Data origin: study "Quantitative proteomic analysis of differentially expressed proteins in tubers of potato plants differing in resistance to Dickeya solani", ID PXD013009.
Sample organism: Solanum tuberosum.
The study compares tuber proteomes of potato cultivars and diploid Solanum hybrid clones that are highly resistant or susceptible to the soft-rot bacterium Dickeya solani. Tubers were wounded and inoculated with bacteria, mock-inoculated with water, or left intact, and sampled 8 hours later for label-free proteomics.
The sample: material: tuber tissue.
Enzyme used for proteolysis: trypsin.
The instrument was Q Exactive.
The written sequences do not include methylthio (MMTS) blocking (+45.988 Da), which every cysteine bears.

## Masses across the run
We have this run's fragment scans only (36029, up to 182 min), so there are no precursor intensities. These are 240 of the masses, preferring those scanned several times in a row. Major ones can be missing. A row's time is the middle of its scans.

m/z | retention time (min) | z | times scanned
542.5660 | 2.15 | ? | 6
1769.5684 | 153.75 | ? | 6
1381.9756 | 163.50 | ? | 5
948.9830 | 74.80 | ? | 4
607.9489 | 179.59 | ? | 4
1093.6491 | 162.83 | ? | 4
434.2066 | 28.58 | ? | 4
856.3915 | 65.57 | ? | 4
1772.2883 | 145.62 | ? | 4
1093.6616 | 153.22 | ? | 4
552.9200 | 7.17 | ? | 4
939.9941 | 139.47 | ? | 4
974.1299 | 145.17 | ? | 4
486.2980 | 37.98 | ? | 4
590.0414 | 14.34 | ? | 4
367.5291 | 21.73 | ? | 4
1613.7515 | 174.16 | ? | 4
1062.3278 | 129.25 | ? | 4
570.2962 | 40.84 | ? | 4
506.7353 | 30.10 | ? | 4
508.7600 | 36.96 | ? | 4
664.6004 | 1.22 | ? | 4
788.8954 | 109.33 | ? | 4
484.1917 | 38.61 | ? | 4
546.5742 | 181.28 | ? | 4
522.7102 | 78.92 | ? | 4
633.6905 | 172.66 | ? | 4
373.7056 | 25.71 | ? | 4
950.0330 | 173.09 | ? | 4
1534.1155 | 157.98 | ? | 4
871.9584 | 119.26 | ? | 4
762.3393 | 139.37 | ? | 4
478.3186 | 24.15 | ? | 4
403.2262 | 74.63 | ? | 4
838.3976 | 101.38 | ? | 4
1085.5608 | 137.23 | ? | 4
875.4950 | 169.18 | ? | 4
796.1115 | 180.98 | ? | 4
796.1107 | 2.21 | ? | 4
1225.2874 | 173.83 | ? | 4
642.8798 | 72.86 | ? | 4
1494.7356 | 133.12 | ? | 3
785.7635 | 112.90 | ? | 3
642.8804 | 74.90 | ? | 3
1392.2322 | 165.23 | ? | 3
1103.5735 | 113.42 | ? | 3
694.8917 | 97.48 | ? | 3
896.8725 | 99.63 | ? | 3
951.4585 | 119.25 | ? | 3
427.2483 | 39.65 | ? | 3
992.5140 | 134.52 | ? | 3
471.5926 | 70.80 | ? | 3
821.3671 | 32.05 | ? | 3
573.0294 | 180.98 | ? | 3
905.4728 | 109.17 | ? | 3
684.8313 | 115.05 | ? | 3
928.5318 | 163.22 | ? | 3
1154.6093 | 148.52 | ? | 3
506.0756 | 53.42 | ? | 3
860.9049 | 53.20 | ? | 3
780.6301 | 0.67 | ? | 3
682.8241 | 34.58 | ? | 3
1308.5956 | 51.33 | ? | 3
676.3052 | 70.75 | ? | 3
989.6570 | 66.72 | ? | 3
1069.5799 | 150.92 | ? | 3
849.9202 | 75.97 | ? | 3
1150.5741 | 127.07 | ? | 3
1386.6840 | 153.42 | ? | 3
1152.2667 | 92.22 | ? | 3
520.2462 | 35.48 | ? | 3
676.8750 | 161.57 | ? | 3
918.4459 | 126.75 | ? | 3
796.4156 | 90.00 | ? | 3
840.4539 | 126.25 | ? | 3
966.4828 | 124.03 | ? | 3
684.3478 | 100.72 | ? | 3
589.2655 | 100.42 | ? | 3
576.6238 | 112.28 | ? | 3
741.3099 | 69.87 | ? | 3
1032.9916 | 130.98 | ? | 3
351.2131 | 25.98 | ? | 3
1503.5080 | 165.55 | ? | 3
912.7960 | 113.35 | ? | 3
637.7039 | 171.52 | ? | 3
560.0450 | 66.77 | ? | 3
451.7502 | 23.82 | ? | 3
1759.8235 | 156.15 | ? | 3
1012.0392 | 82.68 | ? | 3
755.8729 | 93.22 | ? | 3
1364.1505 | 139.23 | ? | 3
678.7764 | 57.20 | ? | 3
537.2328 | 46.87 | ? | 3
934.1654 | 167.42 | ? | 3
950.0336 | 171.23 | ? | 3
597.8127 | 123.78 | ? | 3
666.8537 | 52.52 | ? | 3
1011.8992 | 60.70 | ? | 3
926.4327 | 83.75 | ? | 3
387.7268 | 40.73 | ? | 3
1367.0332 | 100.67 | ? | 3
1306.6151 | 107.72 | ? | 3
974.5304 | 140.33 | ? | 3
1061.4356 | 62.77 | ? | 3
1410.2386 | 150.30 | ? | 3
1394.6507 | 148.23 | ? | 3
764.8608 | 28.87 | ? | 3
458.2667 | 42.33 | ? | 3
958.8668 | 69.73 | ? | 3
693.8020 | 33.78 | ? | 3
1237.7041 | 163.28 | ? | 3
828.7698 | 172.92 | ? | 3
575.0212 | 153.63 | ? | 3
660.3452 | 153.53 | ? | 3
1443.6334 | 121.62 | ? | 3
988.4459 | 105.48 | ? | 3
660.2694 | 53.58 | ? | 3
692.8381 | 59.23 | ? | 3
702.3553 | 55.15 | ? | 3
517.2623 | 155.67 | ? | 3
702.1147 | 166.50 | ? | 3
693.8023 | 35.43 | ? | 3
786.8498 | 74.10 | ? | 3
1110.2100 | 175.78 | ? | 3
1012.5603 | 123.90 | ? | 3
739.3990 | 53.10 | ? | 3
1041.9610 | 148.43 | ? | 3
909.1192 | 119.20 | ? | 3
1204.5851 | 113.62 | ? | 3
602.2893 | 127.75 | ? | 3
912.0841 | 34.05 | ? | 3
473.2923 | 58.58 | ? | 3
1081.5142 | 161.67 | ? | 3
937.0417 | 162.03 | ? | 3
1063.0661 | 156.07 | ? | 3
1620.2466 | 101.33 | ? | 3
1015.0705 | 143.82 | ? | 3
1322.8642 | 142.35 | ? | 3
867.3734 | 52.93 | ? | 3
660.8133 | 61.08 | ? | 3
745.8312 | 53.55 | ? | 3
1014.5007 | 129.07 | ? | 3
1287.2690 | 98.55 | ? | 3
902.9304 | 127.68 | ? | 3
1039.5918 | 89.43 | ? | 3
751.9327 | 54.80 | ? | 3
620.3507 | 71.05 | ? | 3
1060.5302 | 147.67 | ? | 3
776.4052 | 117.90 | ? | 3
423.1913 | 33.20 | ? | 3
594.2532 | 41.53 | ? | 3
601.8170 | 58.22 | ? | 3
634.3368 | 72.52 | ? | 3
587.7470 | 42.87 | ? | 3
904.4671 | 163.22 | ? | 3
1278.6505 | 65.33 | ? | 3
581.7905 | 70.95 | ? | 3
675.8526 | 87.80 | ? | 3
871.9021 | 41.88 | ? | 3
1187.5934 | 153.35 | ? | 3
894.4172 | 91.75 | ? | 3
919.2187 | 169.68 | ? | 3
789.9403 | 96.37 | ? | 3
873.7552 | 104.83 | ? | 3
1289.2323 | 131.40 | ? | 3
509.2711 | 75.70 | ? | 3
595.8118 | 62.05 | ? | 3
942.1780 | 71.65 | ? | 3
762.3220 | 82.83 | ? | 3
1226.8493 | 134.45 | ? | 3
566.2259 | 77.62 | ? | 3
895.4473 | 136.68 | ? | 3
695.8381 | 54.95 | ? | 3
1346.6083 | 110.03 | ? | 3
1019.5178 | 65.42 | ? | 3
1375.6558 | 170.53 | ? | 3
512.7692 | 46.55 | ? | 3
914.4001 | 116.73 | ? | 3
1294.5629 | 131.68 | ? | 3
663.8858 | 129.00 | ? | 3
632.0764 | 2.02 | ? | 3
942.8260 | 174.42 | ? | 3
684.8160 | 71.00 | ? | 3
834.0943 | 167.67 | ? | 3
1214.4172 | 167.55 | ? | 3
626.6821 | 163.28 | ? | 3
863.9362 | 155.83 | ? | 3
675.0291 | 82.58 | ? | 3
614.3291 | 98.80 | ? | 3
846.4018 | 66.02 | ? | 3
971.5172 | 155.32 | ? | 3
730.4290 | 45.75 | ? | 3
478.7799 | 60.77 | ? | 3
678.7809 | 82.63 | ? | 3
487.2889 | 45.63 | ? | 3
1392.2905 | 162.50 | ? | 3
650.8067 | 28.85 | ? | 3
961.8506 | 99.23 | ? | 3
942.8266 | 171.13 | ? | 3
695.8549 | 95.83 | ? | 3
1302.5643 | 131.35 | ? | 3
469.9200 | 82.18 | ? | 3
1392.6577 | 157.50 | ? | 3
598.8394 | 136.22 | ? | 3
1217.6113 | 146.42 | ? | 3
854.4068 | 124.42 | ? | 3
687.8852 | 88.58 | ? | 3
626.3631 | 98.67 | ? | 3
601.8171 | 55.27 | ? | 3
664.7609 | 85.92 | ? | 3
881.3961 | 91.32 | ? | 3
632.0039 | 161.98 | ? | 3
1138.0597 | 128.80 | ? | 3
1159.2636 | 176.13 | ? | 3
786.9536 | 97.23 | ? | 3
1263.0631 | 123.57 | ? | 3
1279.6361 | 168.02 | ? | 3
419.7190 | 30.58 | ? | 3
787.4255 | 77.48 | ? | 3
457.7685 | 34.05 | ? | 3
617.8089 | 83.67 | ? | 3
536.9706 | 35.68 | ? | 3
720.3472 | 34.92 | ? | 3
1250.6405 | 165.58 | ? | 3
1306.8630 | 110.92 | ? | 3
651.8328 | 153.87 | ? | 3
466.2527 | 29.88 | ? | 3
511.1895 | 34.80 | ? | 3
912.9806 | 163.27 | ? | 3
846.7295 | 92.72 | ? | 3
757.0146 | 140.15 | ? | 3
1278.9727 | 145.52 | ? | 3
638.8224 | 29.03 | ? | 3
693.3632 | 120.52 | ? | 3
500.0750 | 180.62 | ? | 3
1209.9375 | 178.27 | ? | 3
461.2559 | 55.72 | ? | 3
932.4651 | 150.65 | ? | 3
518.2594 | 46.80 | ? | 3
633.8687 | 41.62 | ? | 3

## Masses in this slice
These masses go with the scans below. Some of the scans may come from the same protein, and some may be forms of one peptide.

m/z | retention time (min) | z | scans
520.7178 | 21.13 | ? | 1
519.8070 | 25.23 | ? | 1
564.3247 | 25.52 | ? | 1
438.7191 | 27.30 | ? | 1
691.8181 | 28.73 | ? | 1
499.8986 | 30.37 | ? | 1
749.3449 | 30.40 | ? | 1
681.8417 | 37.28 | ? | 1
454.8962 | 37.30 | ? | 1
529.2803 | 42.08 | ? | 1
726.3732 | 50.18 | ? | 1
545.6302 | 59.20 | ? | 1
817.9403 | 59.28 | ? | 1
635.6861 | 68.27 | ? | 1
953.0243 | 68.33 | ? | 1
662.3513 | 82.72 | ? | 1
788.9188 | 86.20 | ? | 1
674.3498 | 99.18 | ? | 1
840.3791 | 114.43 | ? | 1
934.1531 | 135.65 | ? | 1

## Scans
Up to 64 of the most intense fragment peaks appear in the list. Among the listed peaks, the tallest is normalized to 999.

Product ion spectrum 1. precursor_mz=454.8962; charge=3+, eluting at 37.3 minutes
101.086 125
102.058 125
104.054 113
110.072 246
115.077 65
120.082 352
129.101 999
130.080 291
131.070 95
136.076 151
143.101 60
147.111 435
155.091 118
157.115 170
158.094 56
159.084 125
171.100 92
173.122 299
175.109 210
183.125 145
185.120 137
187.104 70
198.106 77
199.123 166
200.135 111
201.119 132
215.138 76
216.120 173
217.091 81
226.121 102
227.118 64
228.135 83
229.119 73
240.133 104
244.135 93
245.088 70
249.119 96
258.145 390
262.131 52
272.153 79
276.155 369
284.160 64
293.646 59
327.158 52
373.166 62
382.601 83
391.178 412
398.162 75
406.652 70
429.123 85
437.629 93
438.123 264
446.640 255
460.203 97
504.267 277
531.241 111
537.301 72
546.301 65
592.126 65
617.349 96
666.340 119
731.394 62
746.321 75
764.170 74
Annotated peaks:
  147.11 y1
  276.16 y2
  391.18 y3
  504.27 y4
  617.35 y5
  731.39 y6
  460.20 b4
  531.24 b5
  746.32 b7
  129.10 y1-H2O
  258.15 y2-H2O
  373.17 y3-H2O
Suggested sequence: SKEDATNLIDEK
Match confidence: confident
Protein: Protein disulfide-isomerase (KY290_027189, A0ABQ7UEE6)

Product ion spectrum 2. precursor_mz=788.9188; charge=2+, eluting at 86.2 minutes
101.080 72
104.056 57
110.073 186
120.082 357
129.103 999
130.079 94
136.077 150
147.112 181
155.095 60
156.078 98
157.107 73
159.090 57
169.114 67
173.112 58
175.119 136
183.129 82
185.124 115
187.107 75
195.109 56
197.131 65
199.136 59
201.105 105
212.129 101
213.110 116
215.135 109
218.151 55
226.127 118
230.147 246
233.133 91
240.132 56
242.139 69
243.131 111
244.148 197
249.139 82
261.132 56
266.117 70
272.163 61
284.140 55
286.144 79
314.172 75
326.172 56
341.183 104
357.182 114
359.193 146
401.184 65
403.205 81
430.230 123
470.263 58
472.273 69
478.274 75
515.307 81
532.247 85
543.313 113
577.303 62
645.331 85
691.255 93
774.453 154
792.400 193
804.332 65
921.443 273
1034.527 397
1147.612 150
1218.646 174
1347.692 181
Annotated peaks:
  175.12 y1
  403.21 y3
  532.25 y4
  645.33 y5
  792.40 y6
  921.44 y7
  1034.53 y8
  1147.61 y9
  1218.65 y10
  1347.69 y11
  359.19 b3
  430.23 b4
  543.31 b5
  157.11 y1-H2O
  341.18 b3-H2O
  314.17 internal-EAI
  120.08 imm(F)
Suggested sequence: TKEAIIEFIENNR
Match confidence: confident
Protein: Protein disulfide-isomerase (KY290_027189, A0ABQ7UEE6)

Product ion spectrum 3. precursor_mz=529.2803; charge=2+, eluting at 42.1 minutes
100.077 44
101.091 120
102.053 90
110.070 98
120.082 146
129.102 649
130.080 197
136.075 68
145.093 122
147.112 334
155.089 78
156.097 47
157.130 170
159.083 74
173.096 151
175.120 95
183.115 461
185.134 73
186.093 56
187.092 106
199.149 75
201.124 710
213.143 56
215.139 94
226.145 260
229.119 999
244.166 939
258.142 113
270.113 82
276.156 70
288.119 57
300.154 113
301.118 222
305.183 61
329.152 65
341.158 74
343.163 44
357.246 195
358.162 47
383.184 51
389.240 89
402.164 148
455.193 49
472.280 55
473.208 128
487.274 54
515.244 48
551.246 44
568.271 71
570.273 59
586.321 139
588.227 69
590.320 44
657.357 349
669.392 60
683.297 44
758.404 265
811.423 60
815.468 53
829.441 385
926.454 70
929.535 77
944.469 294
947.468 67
Annotated peaks:
  147.11 y1
  244.17 y2
  357.25 y3
  472.28 y4
  586.32 y5
  657.36 y6
  758.40 y7
  829.44 y8
  944.47 y9
  229.12 b2
  300.15 b3
  129.10 y1-H2O
  811.42 y8-H2O
  926.45 y9-H2O
  568.27 b6-H2O
  683.30 b7-H2O
  201.12 a2
  288.12 internal-DAT
  343.16 internal-NDL
  402.16 internal-TAND
Suggested sequence: LDATANDLPK
Match confidence: likely
Close rivals: LDATANDIPK [unlikely]
Protein: Protein disulfide-isomerase (KY290_027189, A0ABQ7UEE6)

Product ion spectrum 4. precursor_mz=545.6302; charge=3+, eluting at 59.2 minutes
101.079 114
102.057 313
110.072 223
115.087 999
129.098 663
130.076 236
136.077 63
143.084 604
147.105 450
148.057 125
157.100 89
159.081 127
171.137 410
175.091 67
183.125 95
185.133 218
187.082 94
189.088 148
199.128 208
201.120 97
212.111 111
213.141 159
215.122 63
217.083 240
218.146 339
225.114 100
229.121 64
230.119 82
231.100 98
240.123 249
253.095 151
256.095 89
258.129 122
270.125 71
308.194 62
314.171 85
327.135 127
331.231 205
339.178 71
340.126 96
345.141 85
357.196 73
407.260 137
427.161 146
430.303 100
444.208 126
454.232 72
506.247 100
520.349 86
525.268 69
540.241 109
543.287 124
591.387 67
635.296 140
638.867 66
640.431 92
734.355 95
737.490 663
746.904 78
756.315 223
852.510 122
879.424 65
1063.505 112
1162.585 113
Annotated peaks:
  218.15 y2
  331.23 y3
  430.30 y4
  640.43 y6
  737.49 y7
  852.51 y8
  638.87 y12++
  746.90 y14++
  143.08 b2
  201.12 y2-NH3
  454.23 b5-H2O
  115.09 a2
  308.19 internal-PPI
  340.13 internal-SHD
  520.35 internal-PPIVL
  591.39 internal-PPIVLA
  110.07 imm(H)
Suggested sequence: AASELSSHDPPIVLAK
Match confidence: confident
Protein: Protein disulfide-isomerase (KY290_027189, A0ABQ7UEE6)

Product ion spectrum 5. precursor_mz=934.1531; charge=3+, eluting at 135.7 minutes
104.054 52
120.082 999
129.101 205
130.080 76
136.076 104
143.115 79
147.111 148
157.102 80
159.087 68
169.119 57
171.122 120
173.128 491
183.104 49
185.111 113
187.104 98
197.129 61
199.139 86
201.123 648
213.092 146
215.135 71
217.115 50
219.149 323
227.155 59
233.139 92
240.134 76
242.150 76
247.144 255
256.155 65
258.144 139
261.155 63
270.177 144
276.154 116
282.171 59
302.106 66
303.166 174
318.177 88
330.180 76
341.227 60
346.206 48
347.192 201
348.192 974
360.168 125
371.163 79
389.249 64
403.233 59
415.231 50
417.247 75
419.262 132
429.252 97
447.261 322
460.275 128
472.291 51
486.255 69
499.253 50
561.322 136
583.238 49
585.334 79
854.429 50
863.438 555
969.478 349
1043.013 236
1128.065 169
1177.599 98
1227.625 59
Annotated peaks:
  147.11 y1
  276.15 y2
  347.19 y3
  460.28 y4
  561.32 y5
  1227.63 y10
  863.44 y15++
  969.48 y17++
  1043.01 y18++
  1128.07 y20++
  1177.60 y21++
  201.12 b2
  348.19 b3
  447.26 b4
  129.10 y1-H2O
  258.14 y2-H2O
  854.43 y15-H2O++
  330.18 b3-H2O
  429.25 b4-H2O
  585.33 b6-H2O
  173.13 a2
  419.26 a4
  219.15 internal-FV-CO
  247.14 internal-FV
  403.23 internal-FVVG
  415.23 internal-GIFP
  417.25 internal-VGIF
  499.25 internal-PSGEK
  583.24 internal-PDPSGE
  120.08 imm(F)
  136.08 imm(Y)
Suggested sequence: SIFVVGIFPDPSGEKFENYLTLAEK
Match confidence: confident
Protein: Protein disulfide-isomerase (KY290_027189, A0ABQ7UEE6)

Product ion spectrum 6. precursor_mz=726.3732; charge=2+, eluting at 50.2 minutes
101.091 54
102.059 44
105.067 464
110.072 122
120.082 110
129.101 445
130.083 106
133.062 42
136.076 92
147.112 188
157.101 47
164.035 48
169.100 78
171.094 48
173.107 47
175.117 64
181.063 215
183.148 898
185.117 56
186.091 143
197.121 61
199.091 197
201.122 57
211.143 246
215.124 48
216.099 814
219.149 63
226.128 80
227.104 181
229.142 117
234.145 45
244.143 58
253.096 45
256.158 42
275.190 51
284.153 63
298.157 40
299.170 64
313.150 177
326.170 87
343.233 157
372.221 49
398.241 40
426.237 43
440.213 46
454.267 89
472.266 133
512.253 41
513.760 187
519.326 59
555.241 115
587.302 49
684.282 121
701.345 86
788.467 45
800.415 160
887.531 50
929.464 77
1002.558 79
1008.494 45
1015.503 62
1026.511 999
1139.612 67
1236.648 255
Annotated peaks:
  147.11 y1
  343.23 y3
  587.30 y5
  701.35 y6
  800.42 y7
  929.46 y8
  1026.51 y9
  513.76 y9++
  1139.61 y10
  1236.65 y11
  216.10 b2
  313.15 b3
  426.24 b4
  129.10 y1-H2O
  454.27 y4-H2O
  1008.49 y9-H2O
  398.24 a4
  326.17 internal-PEV
  440.21 internal-PEVN
  555.24 internal-PEVND
  684.28 internal-PEVNDE
Suggested sequence: SQPIPEVNDEPVK
Match confidence: confident
Protein: Protein disulfide-isomerase (KY290_027189, A0ABQ7UEE6)

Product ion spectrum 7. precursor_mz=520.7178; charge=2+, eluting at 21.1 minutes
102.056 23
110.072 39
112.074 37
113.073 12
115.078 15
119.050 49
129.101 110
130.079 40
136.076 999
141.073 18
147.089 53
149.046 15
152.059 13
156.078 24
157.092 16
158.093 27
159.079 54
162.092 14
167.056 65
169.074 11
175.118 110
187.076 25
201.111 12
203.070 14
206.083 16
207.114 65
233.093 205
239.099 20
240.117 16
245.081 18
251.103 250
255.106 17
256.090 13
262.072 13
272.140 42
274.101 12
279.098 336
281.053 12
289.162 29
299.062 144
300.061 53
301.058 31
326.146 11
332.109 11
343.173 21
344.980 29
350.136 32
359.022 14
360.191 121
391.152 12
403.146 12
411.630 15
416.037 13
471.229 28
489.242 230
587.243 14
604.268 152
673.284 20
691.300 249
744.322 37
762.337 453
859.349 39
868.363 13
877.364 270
Annotated peaks:
  175.12 y1
  289.16 y2
  489.24 y4
  604.27 y5
  691.30 y6
  762.34 y7
  877.36 y8
  279.10 b2
  350.14 b3
  158.09 y1-NH3
  343.17 y3-NH3
  471.23 y4-H2O
  587.24 y5-NH3
  673.28 y6-H2O
  744.32 y7-H2O
  859.35 y8-H2O
  251.10 a2
  274.10 internal-DAS
  332.11 internal-SDE
  403.15 internal-ASDE
  102.06 imm(E)
  136.08 imm(Y)
Suggested sequence: YDASDEANR
Match confidence: confident
Protein: Protein disulfide-isomerase (KY290_027189, A0ABQ7UEE6)

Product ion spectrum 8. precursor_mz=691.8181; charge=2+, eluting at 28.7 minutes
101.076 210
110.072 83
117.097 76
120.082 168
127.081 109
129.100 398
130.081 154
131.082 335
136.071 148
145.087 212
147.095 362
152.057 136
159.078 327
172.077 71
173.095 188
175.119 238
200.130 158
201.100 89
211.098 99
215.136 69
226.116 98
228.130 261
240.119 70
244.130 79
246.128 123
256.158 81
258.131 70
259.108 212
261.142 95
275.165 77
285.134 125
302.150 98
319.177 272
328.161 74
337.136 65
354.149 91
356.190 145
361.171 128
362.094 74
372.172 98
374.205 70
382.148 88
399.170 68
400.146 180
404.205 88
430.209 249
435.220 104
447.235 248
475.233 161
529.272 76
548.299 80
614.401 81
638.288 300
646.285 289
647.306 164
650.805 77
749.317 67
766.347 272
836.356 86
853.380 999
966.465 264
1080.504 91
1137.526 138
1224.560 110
Annotated peaks:
  175.12 y1
  638.29 y5
  766.35 y6
  853.38 y7
  966.47 y8
  1080.50 y9
  1137.53 y10
  1224.56 y11
  159.08 b2
  749.32 y6-NH3
  836.36 y7-NH3
  400.15 b5-NH3
  131.08 a2
Suggested sequence: SASGNLSQYNGER
Match confidence: confident
Protein: Protein disulfide-isomerase (KY290_027189, A0ABQ7UEE6)

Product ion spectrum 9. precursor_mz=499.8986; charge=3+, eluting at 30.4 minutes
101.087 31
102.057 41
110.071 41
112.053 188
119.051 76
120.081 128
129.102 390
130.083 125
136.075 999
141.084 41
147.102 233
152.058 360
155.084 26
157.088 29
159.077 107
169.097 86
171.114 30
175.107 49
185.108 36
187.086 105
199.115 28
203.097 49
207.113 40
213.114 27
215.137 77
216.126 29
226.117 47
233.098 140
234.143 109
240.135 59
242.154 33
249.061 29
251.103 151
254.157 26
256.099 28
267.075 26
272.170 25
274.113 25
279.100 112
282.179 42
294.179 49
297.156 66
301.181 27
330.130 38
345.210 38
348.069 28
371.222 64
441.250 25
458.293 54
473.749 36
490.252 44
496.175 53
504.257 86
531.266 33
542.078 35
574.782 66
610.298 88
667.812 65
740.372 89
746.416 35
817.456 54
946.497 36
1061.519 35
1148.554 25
Against scan 7, this peptide measures about 457.25 Da heavier. The peaks in common include scan 7's b2. Shifted by that mass: scan 7's y2 to 746.42 (y6 here), y4 to 946.50 (y8 here), y5 to 1061.52 (y9 here), y6 to 1148.55 (y10 here).
Annotated peaks:
  234.14 y2
  746.42 y6
  817.46 y7
  946.50 y8
  473.75 y8++
  1061.52 y9
  531.27 y9++
  1148.55 y10
  574.78 y10++
  610.30 y11++
  667.81 y12++
  279.10 b2
  129.10 y1-H2O
  251.10 a2
  136.08 imm(Y)
Suggested sequence: YDASDEANRELSK
Match confidence: confident
Protein: Protein disulfide-isomerase (KY290_027189, A0ABQ7UEE6)

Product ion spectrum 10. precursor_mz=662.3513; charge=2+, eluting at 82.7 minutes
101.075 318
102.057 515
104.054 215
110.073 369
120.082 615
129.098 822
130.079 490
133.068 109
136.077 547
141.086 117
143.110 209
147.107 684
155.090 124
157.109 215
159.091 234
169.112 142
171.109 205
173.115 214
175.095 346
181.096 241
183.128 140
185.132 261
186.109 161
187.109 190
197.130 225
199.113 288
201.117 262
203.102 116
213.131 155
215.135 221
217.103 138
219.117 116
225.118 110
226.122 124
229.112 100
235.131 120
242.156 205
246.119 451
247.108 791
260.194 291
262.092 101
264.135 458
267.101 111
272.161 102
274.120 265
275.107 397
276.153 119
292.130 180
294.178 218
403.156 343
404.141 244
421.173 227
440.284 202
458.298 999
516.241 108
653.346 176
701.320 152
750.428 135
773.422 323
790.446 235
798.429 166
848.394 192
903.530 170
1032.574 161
Annotated peaks:
  260.19 y2
  458.30 y4
  790.45 y7
  903.53 y8
  1032.57 y9
  292.13 b2
  421.17 b3
  440.28 y4-H2O
  294.18 y5-H2O++
  773.42 y7-NH3
  274.12 b2-H2O
  275.11 b2-NH3
  404.14 b3-NH3
  516.24 b4-H2O
  701.32 b6-H2O
  848.39 b7-H2O
  264.14 a2
  653.35 precursor-H2O++
  102.06 imm(E)
  120.08 imm(F)
  136.08 imm(Y)
Suggested sequence: QYEIQGFPTIK
Match confidence: confident
Protein: Protein disulfide-isomerase (KY290_027189, A0ABQ7UEE6)

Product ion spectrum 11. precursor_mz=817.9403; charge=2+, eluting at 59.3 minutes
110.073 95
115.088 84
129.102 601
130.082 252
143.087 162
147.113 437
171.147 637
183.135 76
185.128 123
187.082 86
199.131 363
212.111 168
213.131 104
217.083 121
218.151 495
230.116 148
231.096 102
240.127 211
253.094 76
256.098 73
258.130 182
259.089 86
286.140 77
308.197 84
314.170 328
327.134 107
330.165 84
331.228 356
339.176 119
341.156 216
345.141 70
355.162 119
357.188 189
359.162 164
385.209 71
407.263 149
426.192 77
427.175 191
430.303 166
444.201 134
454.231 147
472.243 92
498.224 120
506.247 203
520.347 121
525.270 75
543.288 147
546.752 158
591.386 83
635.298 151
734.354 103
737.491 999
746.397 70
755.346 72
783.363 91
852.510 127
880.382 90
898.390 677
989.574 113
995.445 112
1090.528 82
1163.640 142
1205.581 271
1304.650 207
Same neutral mass as scan 4, at another charge and at about the same time. The peaks in common include scan 4's y2, y4, y7 and y8.
Annotated peaks:
  147.11 y1
  218.15 y2
  430.30 y4
  737.49 y7
  852.51 y8
  989.57 y9
  1163.64 y11
  230.12 b3
  359.16 b4
  472.24 b5
  783.36 b8
  898.39 b9
  995.45 b10
  498.22 b10++
  546.75 b11++
  1205.58 b12
  1304.65 b13
  129.10 y1-H2O
  454.23 b5-H2O
  880.38 b9-H2O
  115.09 a2
  185.13 internal-LA
  217.08 internal-SE
  253.09 internal-HD
  308.20 internal-PPI
  330.17 internal-SEL
  407.26 internal-PPIV
  520.35 internal-PPIVL
  591.39 internal-PPIVLA
  110.07 imm(H)
Suggested sequence: AASELSSHDPPIVLAK
Match confidence: confident
Protein: Protein disulfide-isomerase (KY290_027189, A0ABQ7UEE6)
Probable co-eluting peptide: VVDASAVEQVEKTEE, charge 2, m/z 816.90; its peaks: b3 314.17, b4 385.21, y4 506.25, y6 734.35, y9 1090.53

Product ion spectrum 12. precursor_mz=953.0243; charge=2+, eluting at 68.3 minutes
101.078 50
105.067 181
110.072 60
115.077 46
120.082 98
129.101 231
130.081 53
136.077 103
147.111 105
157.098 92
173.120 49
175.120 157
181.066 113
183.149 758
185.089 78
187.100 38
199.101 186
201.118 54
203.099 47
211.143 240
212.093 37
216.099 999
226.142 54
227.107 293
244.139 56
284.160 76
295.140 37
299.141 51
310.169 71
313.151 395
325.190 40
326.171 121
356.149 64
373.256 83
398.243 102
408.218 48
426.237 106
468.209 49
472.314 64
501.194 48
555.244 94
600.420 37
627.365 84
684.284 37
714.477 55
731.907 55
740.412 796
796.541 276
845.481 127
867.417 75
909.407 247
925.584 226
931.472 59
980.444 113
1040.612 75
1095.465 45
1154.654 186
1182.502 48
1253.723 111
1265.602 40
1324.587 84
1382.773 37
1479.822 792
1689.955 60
Relative to scan 6, the neutral mass is about 453.30 Da heavier. Shared peaks include scan 6's b2, b3 and b4. Shifted by that mass: scan 6's y1 to 600.42 (y5 here), y3 to 796.54 (y7 here), y5 to 1040.61 (y9 here), y6 to 1154.65 (y10 here), y7 to 1253.72 (y11 here).
Annotated peaks:
  175.12 y1
  373.26 y3
  600.42 y5
  796.54 y7
  925.58 y8
  1040.61 y9
  1154.65 y10
  1253.72 y11
  627.37 y11++
  1382.77 y12
  1479.82 y13
  740.41 y13++
  1689.96 y15
  845.48 y15++
  216.10 b2
  313.15 b3
  426.24 b4
  295.14 b3-H2O
  398.24 a4
  183.15 internal-PI-CO
  211.14 internal-PI
  326.17 internal-PEV
  555.24 internal-PEVND
  684.28 internal-PEVNDE
Suggested sequence: SQPIPEVNDEPVKVVVR
Match confidence: confident
Protein: Protein disulfide-isomerase (KY290_027189, A0ABQ7UEE6)

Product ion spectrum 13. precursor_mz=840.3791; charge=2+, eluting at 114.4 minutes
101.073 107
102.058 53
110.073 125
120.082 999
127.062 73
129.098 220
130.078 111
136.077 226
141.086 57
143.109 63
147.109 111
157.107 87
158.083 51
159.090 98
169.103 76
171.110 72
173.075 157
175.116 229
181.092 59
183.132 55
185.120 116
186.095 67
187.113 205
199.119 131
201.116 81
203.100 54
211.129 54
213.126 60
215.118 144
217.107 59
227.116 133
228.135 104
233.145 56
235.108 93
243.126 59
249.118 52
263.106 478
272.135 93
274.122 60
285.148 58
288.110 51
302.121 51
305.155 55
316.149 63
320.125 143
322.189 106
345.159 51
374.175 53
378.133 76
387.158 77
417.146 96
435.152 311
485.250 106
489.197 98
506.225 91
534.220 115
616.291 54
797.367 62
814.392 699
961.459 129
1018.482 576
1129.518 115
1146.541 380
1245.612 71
Annotated peaks:
  322.19 y2
  485.25 y3
  616.29 y4
  814.39 y6
  961.46 y7
  1018.48 y8
  1146.54 y9
  1245.61 y10
  320.13 b3
  435.15 b4
  534.22 b5
  157.11 y1-H2O
  797.37 y6-NH3
  1129.52 y9-NH3
  506.23 a5
  228.14 internal-VQ
  120.08 imm(F)
  136.08 imm(Y)
Suggested sequence: GDFDVQGFPTMYFR
Match confidence: confident
Protein: Protein disulfide-isomerase (KY290_027189, A0ABQ7UEE6)

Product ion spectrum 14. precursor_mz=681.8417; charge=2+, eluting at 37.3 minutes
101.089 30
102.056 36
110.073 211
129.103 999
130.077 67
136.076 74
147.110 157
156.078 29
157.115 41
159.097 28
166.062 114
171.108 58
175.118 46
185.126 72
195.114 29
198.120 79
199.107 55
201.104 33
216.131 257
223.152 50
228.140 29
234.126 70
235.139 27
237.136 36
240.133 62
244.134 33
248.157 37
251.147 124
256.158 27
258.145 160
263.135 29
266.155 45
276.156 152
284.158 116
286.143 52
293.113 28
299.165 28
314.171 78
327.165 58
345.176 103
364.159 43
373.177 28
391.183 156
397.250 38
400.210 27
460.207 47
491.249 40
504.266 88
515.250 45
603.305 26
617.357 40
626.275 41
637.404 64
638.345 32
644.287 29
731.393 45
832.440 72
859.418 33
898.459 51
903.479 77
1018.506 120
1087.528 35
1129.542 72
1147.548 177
The same neutral mass as scan 1, at another charge and at about the same time. The peaks in common include that scan's b4, y1, y2, y3, y4, y5 and y6.
Annotated peaks:
  147.11 y1
  276.16 y2
  391.18 y3
  504.27 y4
  617.36 y5
  731.39 y6
  832.44 y7
  903.48 y8
  1018.51 y9
  1147.55 y10
  216.13 b2
  345.18 b3
  460.21 b4
  859.42 b8
  1087.53 b10
  129.10 y1-H2O
  258.15 y2-H2O
  373.18 y3-H2O
  1129.54 y10-H2O
  198.12 b2-H2O
  199.11 b2-NH3
  327.17 b3-H2O
  102.06 imm(E)
Suggested sequence: SKEDATNLIDEK
Match confidence: confident
Protein: Protein disulfide-isomerase (KY290_027189, A0ABQ7UEE6)

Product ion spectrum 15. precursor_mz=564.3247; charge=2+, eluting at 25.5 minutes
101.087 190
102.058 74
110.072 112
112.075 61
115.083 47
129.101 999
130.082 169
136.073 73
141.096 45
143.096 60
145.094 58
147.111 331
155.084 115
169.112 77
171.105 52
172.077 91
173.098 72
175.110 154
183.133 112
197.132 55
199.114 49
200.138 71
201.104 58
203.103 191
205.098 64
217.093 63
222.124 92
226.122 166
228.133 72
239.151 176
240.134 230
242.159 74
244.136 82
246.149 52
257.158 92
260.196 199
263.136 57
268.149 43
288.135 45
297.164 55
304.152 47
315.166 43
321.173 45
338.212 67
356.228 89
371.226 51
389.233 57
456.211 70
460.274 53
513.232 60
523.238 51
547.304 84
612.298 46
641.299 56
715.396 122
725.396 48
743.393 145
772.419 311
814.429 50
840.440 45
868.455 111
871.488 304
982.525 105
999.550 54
Annotated peaks:
  147.11 y1
  260.20 y2
  389.23 y3
  460.27 y4
  547.30 y5
  715.40 y7
  772.42 y8
  871.49 y9
  999.55 y10
  257.16 b2
  356.23 b3
  868.46 b9
  129.10 y1-H2O
  371.23 y3-H2O
  982.53 y10-NH3
  239.15 b2-H2O
  240.13 b2-NH3
  338.21 b3-H2O
Suggested sequence: KQVGPASAEIK
Match confidence: confident
Protein: Protein disulfide-isomerase (KY290_027189, A0ABQ7UEE6)

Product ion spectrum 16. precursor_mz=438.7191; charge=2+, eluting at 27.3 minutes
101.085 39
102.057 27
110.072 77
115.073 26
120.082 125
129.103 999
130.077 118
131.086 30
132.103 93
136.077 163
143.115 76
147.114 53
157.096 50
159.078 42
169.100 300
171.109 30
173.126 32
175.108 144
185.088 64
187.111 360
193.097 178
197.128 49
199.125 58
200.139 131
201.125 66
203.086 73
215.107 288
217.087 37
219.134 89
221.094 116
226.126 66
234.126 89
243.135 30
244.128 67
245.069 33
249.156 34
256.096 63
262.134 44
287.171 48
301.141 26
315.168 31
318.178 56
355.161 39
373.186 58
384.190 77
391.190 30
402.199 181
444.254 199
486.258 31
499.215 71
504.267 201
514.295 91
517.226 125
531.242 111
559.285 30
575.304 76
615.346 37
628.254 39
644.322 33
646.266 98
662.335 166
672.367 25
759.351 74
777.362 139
Annotated peaks:
  132.10 y1
  504.27 y4
  575.30 y5
  662.34 y6
  777.36 y7
  243.14 y2-H2O
  486.26 y4-H2O
  644.32 y6-H2O
  759.35 y7-H2O
  355.16 b4-H2O
  187.11 a2
  287.17 internal-SAK
  315.17 internal-AKD
  402.20 internal-DSAK
  102.06 imm(E)
Suggested sequence: VDSAKDEL
Match confidence: probable
Protein: Protein disulfide-isomerase (KY290_027189, A0ABQ7UEE6)

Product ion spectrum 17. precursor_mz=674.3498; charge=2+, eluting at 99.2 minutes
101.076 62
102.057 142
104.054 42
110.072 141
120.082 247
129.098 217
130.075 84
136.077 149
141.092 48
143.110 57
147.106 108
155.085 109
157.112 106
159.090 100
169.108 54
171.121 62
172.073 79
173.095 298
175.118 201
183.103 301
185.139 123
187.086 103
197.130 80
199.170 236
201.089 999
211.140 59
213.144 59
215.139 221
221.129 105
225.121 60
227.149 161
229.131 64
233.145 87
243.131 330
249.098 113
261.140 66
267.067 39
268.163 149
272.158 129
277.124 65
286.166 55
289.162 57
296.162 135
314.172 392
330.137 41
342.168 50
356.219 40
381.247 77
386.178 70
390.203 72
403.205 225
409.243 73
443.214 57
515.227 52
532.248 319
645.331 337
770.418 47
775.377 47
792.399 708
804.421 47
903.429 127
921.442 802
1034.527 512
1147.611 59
Relative to scan 2, this peptide measures about 229.14 Da lighter. Recurring here: scan 2's y1, y3, y4, y5, y6, y7, y8 and y9. Moved by the same mass: that scan's b4 to 201.09 (b2 here), b5 to 314.17 (b3 here).
Annotated peaks:
  175.12 y1
  289.16 y2
  403.21 y3
  532.25 y4
  645.33 y5
  792.40 y6
  921.44 y7
  1034.53 y8
  1147.61 y9
  201.09 b2
  314.17 b3
  386.18 y3-NH3
  775.38 y6-NH3
  903.43 y7-H2O
  296.16 b3-H2O
  409.24 b4-H2O
  102.06 a1
  356.22 internal-IIE
  390.20 internal-IEF
  120.08 imm(F)
Suggested sequence: EAIIEFIENNR
Match confidence: confident
Protein: Protein disulfide-isomerase (KY290_027189, A0ABQ7UEE6)

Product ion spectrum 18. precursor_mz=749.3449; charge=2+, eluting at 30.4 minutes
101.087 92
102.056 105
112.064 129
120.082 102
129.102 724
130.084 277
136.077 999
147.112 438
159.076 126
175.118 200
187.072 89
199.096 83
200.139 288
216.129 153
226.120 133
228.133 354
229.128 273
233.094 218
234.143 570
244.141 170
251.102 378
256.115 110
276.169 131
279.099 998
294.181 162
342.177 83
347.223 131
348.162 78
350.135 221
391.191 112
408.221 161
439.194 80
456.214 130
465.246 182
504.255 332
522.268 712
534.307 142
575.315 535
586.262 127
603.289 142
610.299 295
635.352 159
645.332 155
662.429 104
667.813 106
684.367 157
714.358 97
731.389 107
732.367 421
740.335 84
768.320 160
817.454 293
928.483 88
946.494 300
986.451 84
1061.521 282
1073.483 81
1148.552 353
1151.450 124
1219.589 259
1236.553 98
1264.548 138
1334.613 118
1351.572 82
Same neutral mass as scan 9, in a different charge state and at about the same time. Recurring here: that scan's b2, y2, y7, y8, y9, y10, y11++ and y12++.
Annotated peaks:
  147.11 y1
  234.14 y2
  347.22 y3
  817.45 y7
  946.49 y8
  1061.52 y9
  1148.55 y10
  1219.59 y11
  610.30 y11++
  1334.61 y12
  667.81 y12++
  279.10 b2
  350.14 b3
  1151.45 b10
  1264.55 b11
  1351.57 b12
  129.10 y1-H2O
  130.08 y1-NH3
  928.48 y8-H2O
  465.25 y8-NH3++
  522.27 y9-H2O++
  251.10 a2
  1236.55 a11
  740.34 precursor-H2O++
  159.08 internal-AS
  187.07 internal-DA
  102.06 imm(E)
  136.08 imm(Y)
Suggested sequence: YDASDEANRELSK
Match confidence: confident
Protein: Protein disulfide-isomerase (KY290_027189, A0ABQ7UEE6)

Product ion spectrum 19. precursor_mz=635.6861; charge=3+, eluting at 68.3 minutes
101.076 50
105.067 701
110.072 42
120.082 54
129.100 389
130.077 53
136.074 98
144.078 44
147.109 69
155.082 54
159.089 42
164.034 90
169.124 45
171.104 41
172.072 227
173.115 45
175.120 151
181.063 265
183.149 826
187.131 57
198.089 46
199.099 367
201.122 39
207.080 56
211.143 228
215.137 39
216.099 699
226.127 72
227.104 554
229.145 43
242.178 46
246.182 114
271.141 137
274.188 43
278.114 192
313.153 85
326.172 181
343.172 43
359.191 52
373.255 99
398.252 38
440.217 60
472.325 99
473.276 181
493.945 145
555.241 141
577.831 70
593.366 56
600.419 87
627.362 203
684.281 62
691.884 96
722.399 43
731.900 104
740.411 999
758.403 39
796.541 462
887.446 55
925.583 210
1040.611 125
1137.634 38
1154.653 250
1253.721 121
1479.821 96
The same neutral mass as scan 12, at another charge and at about the same time. The peaks in common include scan 12's y7, y8, y9, y10, y11, y11++, y13 and y13++.
Annotated peaks:
  175.12 y1
  274.19 y2
  373.26 y3
  187.13 y3++
  472.33 y4
  600.42 y5
  796.54 y7
  925.58 y8
  1040.61 y9
  1154.65 y10
  577.83 y10++
  1253.72 y11
  627.36 y11++
  691.88 y12++
  1479.82 y13
  740.41 y13++
  216.10 b2
  313.15 b3
  1137.63 y10-NH3
  731.90 y13-NH3++
  198.09 b2-H2O
  183.15 internal-PI-CO
  211.14 internal-PI
  227.10 internal-PE
  326.17 internal-PEV
  440.22 internal-PEVN
  555.24 internal-PEVND
  684.28 internal-PEVNDE
Suggested sequence: SQPIPEVNDEPVKVVVR
Match confidence: confident
Protein: Protein disulfide-isomerase (KY290_027189, A0ABQ7UEE6)

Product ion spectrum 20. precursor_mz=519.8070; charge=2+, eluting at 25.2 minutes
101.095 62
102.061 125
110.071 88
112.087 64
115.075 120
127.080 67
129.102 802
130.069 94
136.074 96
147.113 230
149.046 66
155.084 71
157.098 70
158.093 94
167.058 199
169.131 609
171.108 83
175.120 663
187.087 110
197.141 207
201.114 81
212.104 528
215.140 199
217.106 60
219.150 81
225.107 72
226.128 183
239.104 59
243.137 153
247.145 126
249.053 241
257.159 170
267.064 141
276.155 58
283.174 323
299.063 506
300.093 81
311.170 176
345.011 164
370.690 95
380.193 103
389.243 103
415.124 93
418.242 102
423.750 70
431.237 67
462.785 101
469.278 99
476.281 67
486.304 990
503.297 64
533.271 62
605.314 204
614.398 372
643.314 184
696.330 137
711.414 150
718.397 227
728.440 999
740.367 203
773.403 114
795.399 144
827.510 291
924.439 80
Annotated peaks:
  175.12 y1
  486.30 y4
  614.40 y5
  728.44 y6
  827.51 y7
  462.79 y8++
  212.10 b3
  311.17 b4
  158.09 y1-NH3
  469.28 y4-NH3
  711.41 y6-NH3
  423.75 b9-H2O++
  283.17 a4
  112.09 imm(R-NH3)
Suggested sequence: GGPVNKPTLR
Match confidence: confident
Protein: Protein disulfide-isomerase (KY290_027189, A0ABQ7UEE6)

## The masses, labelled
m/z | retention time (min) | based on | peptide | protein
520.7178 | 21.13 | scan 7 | YDASDEANR | Protein disulfide-isomerase (A0ABQ7UEE6)
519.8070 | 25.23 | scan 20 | GGPVNKPTLR | Protein disulfide-isomerase (A0ABQ7UEE6)
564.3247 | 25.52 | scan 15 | KQVGPASAEIK | Protein disulfide-isomerase (A0ABQ7UEE6)
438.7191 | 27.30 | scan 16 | VDSAKDEL | Protein disulfide-isomerase (A0ABQ7UEE6)
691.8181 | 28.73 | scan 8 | SASGNLSQYNGER | Protein disulfide-isomerase (A0ABQ7UEE6)
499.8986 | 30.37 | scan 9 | YDASDEANRELSK | Protein disulfide-isomerase (A0ABQ7UEE6)
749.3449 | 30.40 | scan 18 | YDASDEANRELSK | Protein disulfide-isomerase (A0ABQ7UEE6)
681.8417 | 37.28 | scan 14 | SKEDATNLIDEK | Protein disulfide-isomerase (A0ABQ7UEE6)
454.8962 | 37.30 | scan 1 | SKEDATNLIDEK | Protein disulfide-isomerase (A0ABQ7UEE6)
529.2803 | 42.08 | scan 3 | LDATANDLPK (I or L uncertain) | Protein disulfide-isomerase (A0ABQ7UEE6)
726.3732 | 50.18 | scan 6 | SQPIPEVNDEPVK | Protein disulfide-isomerase (A0ABQ7UEE6)
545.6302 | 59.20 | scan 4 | AASELSSHDPPIVLAK | Protein disulfide-isomerase (A0ABQ7UEE6)
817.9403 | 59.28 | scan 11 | AASELSSHDPPIVLAK | Protein disulfide-isomerase (A0ABQ7UEE6)
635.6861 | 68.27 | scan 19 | SQPIPEVNDEPVKVVVR | Protein disulfide-isomerase (A0ABQ7UEE6)
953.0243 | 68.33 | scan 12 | SQPIPEVNDEPVKVVVR | Protein disulfide-isomerase (A0ABQ7UEE6)
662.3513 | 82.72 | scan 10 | QYEIQGFPTIK | Protein disulfide-isomerase (A0ABQ7UEE6)
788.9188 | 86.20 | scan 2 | TKEAIIEFIENNR | Protein disulfide-isomerase (A0ABQ7UEE6)
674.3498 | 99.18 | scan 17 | EAIIEFIENNR | Protein disulfide-isomerase (A0ABQ7UEE6)
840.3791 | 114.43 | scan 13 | GDFDVQGFPTMYFR | Protein disulfide-isomerase (A0ABQ7UEE6)
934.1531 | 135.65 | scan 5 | SIFVVGIFPDPSGEKFENYLTLAEK | Protein disulfide-isomerase (A0ABQ7UEE6)

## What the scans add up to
- Scans 1, 2, 3, 4, 5, 6, 7, 8, 9, 10, 11, 12, 13, 14, 15, 16, 17, 18, 19 and 20: 16 peptides of Protein disulfide-isomerase (KY290_027189, A0ABQ7UEE6). These scans cover residues 69-108, 135-182, 201-210, 360-376, 427-476 and 487-494 of its 494 residues.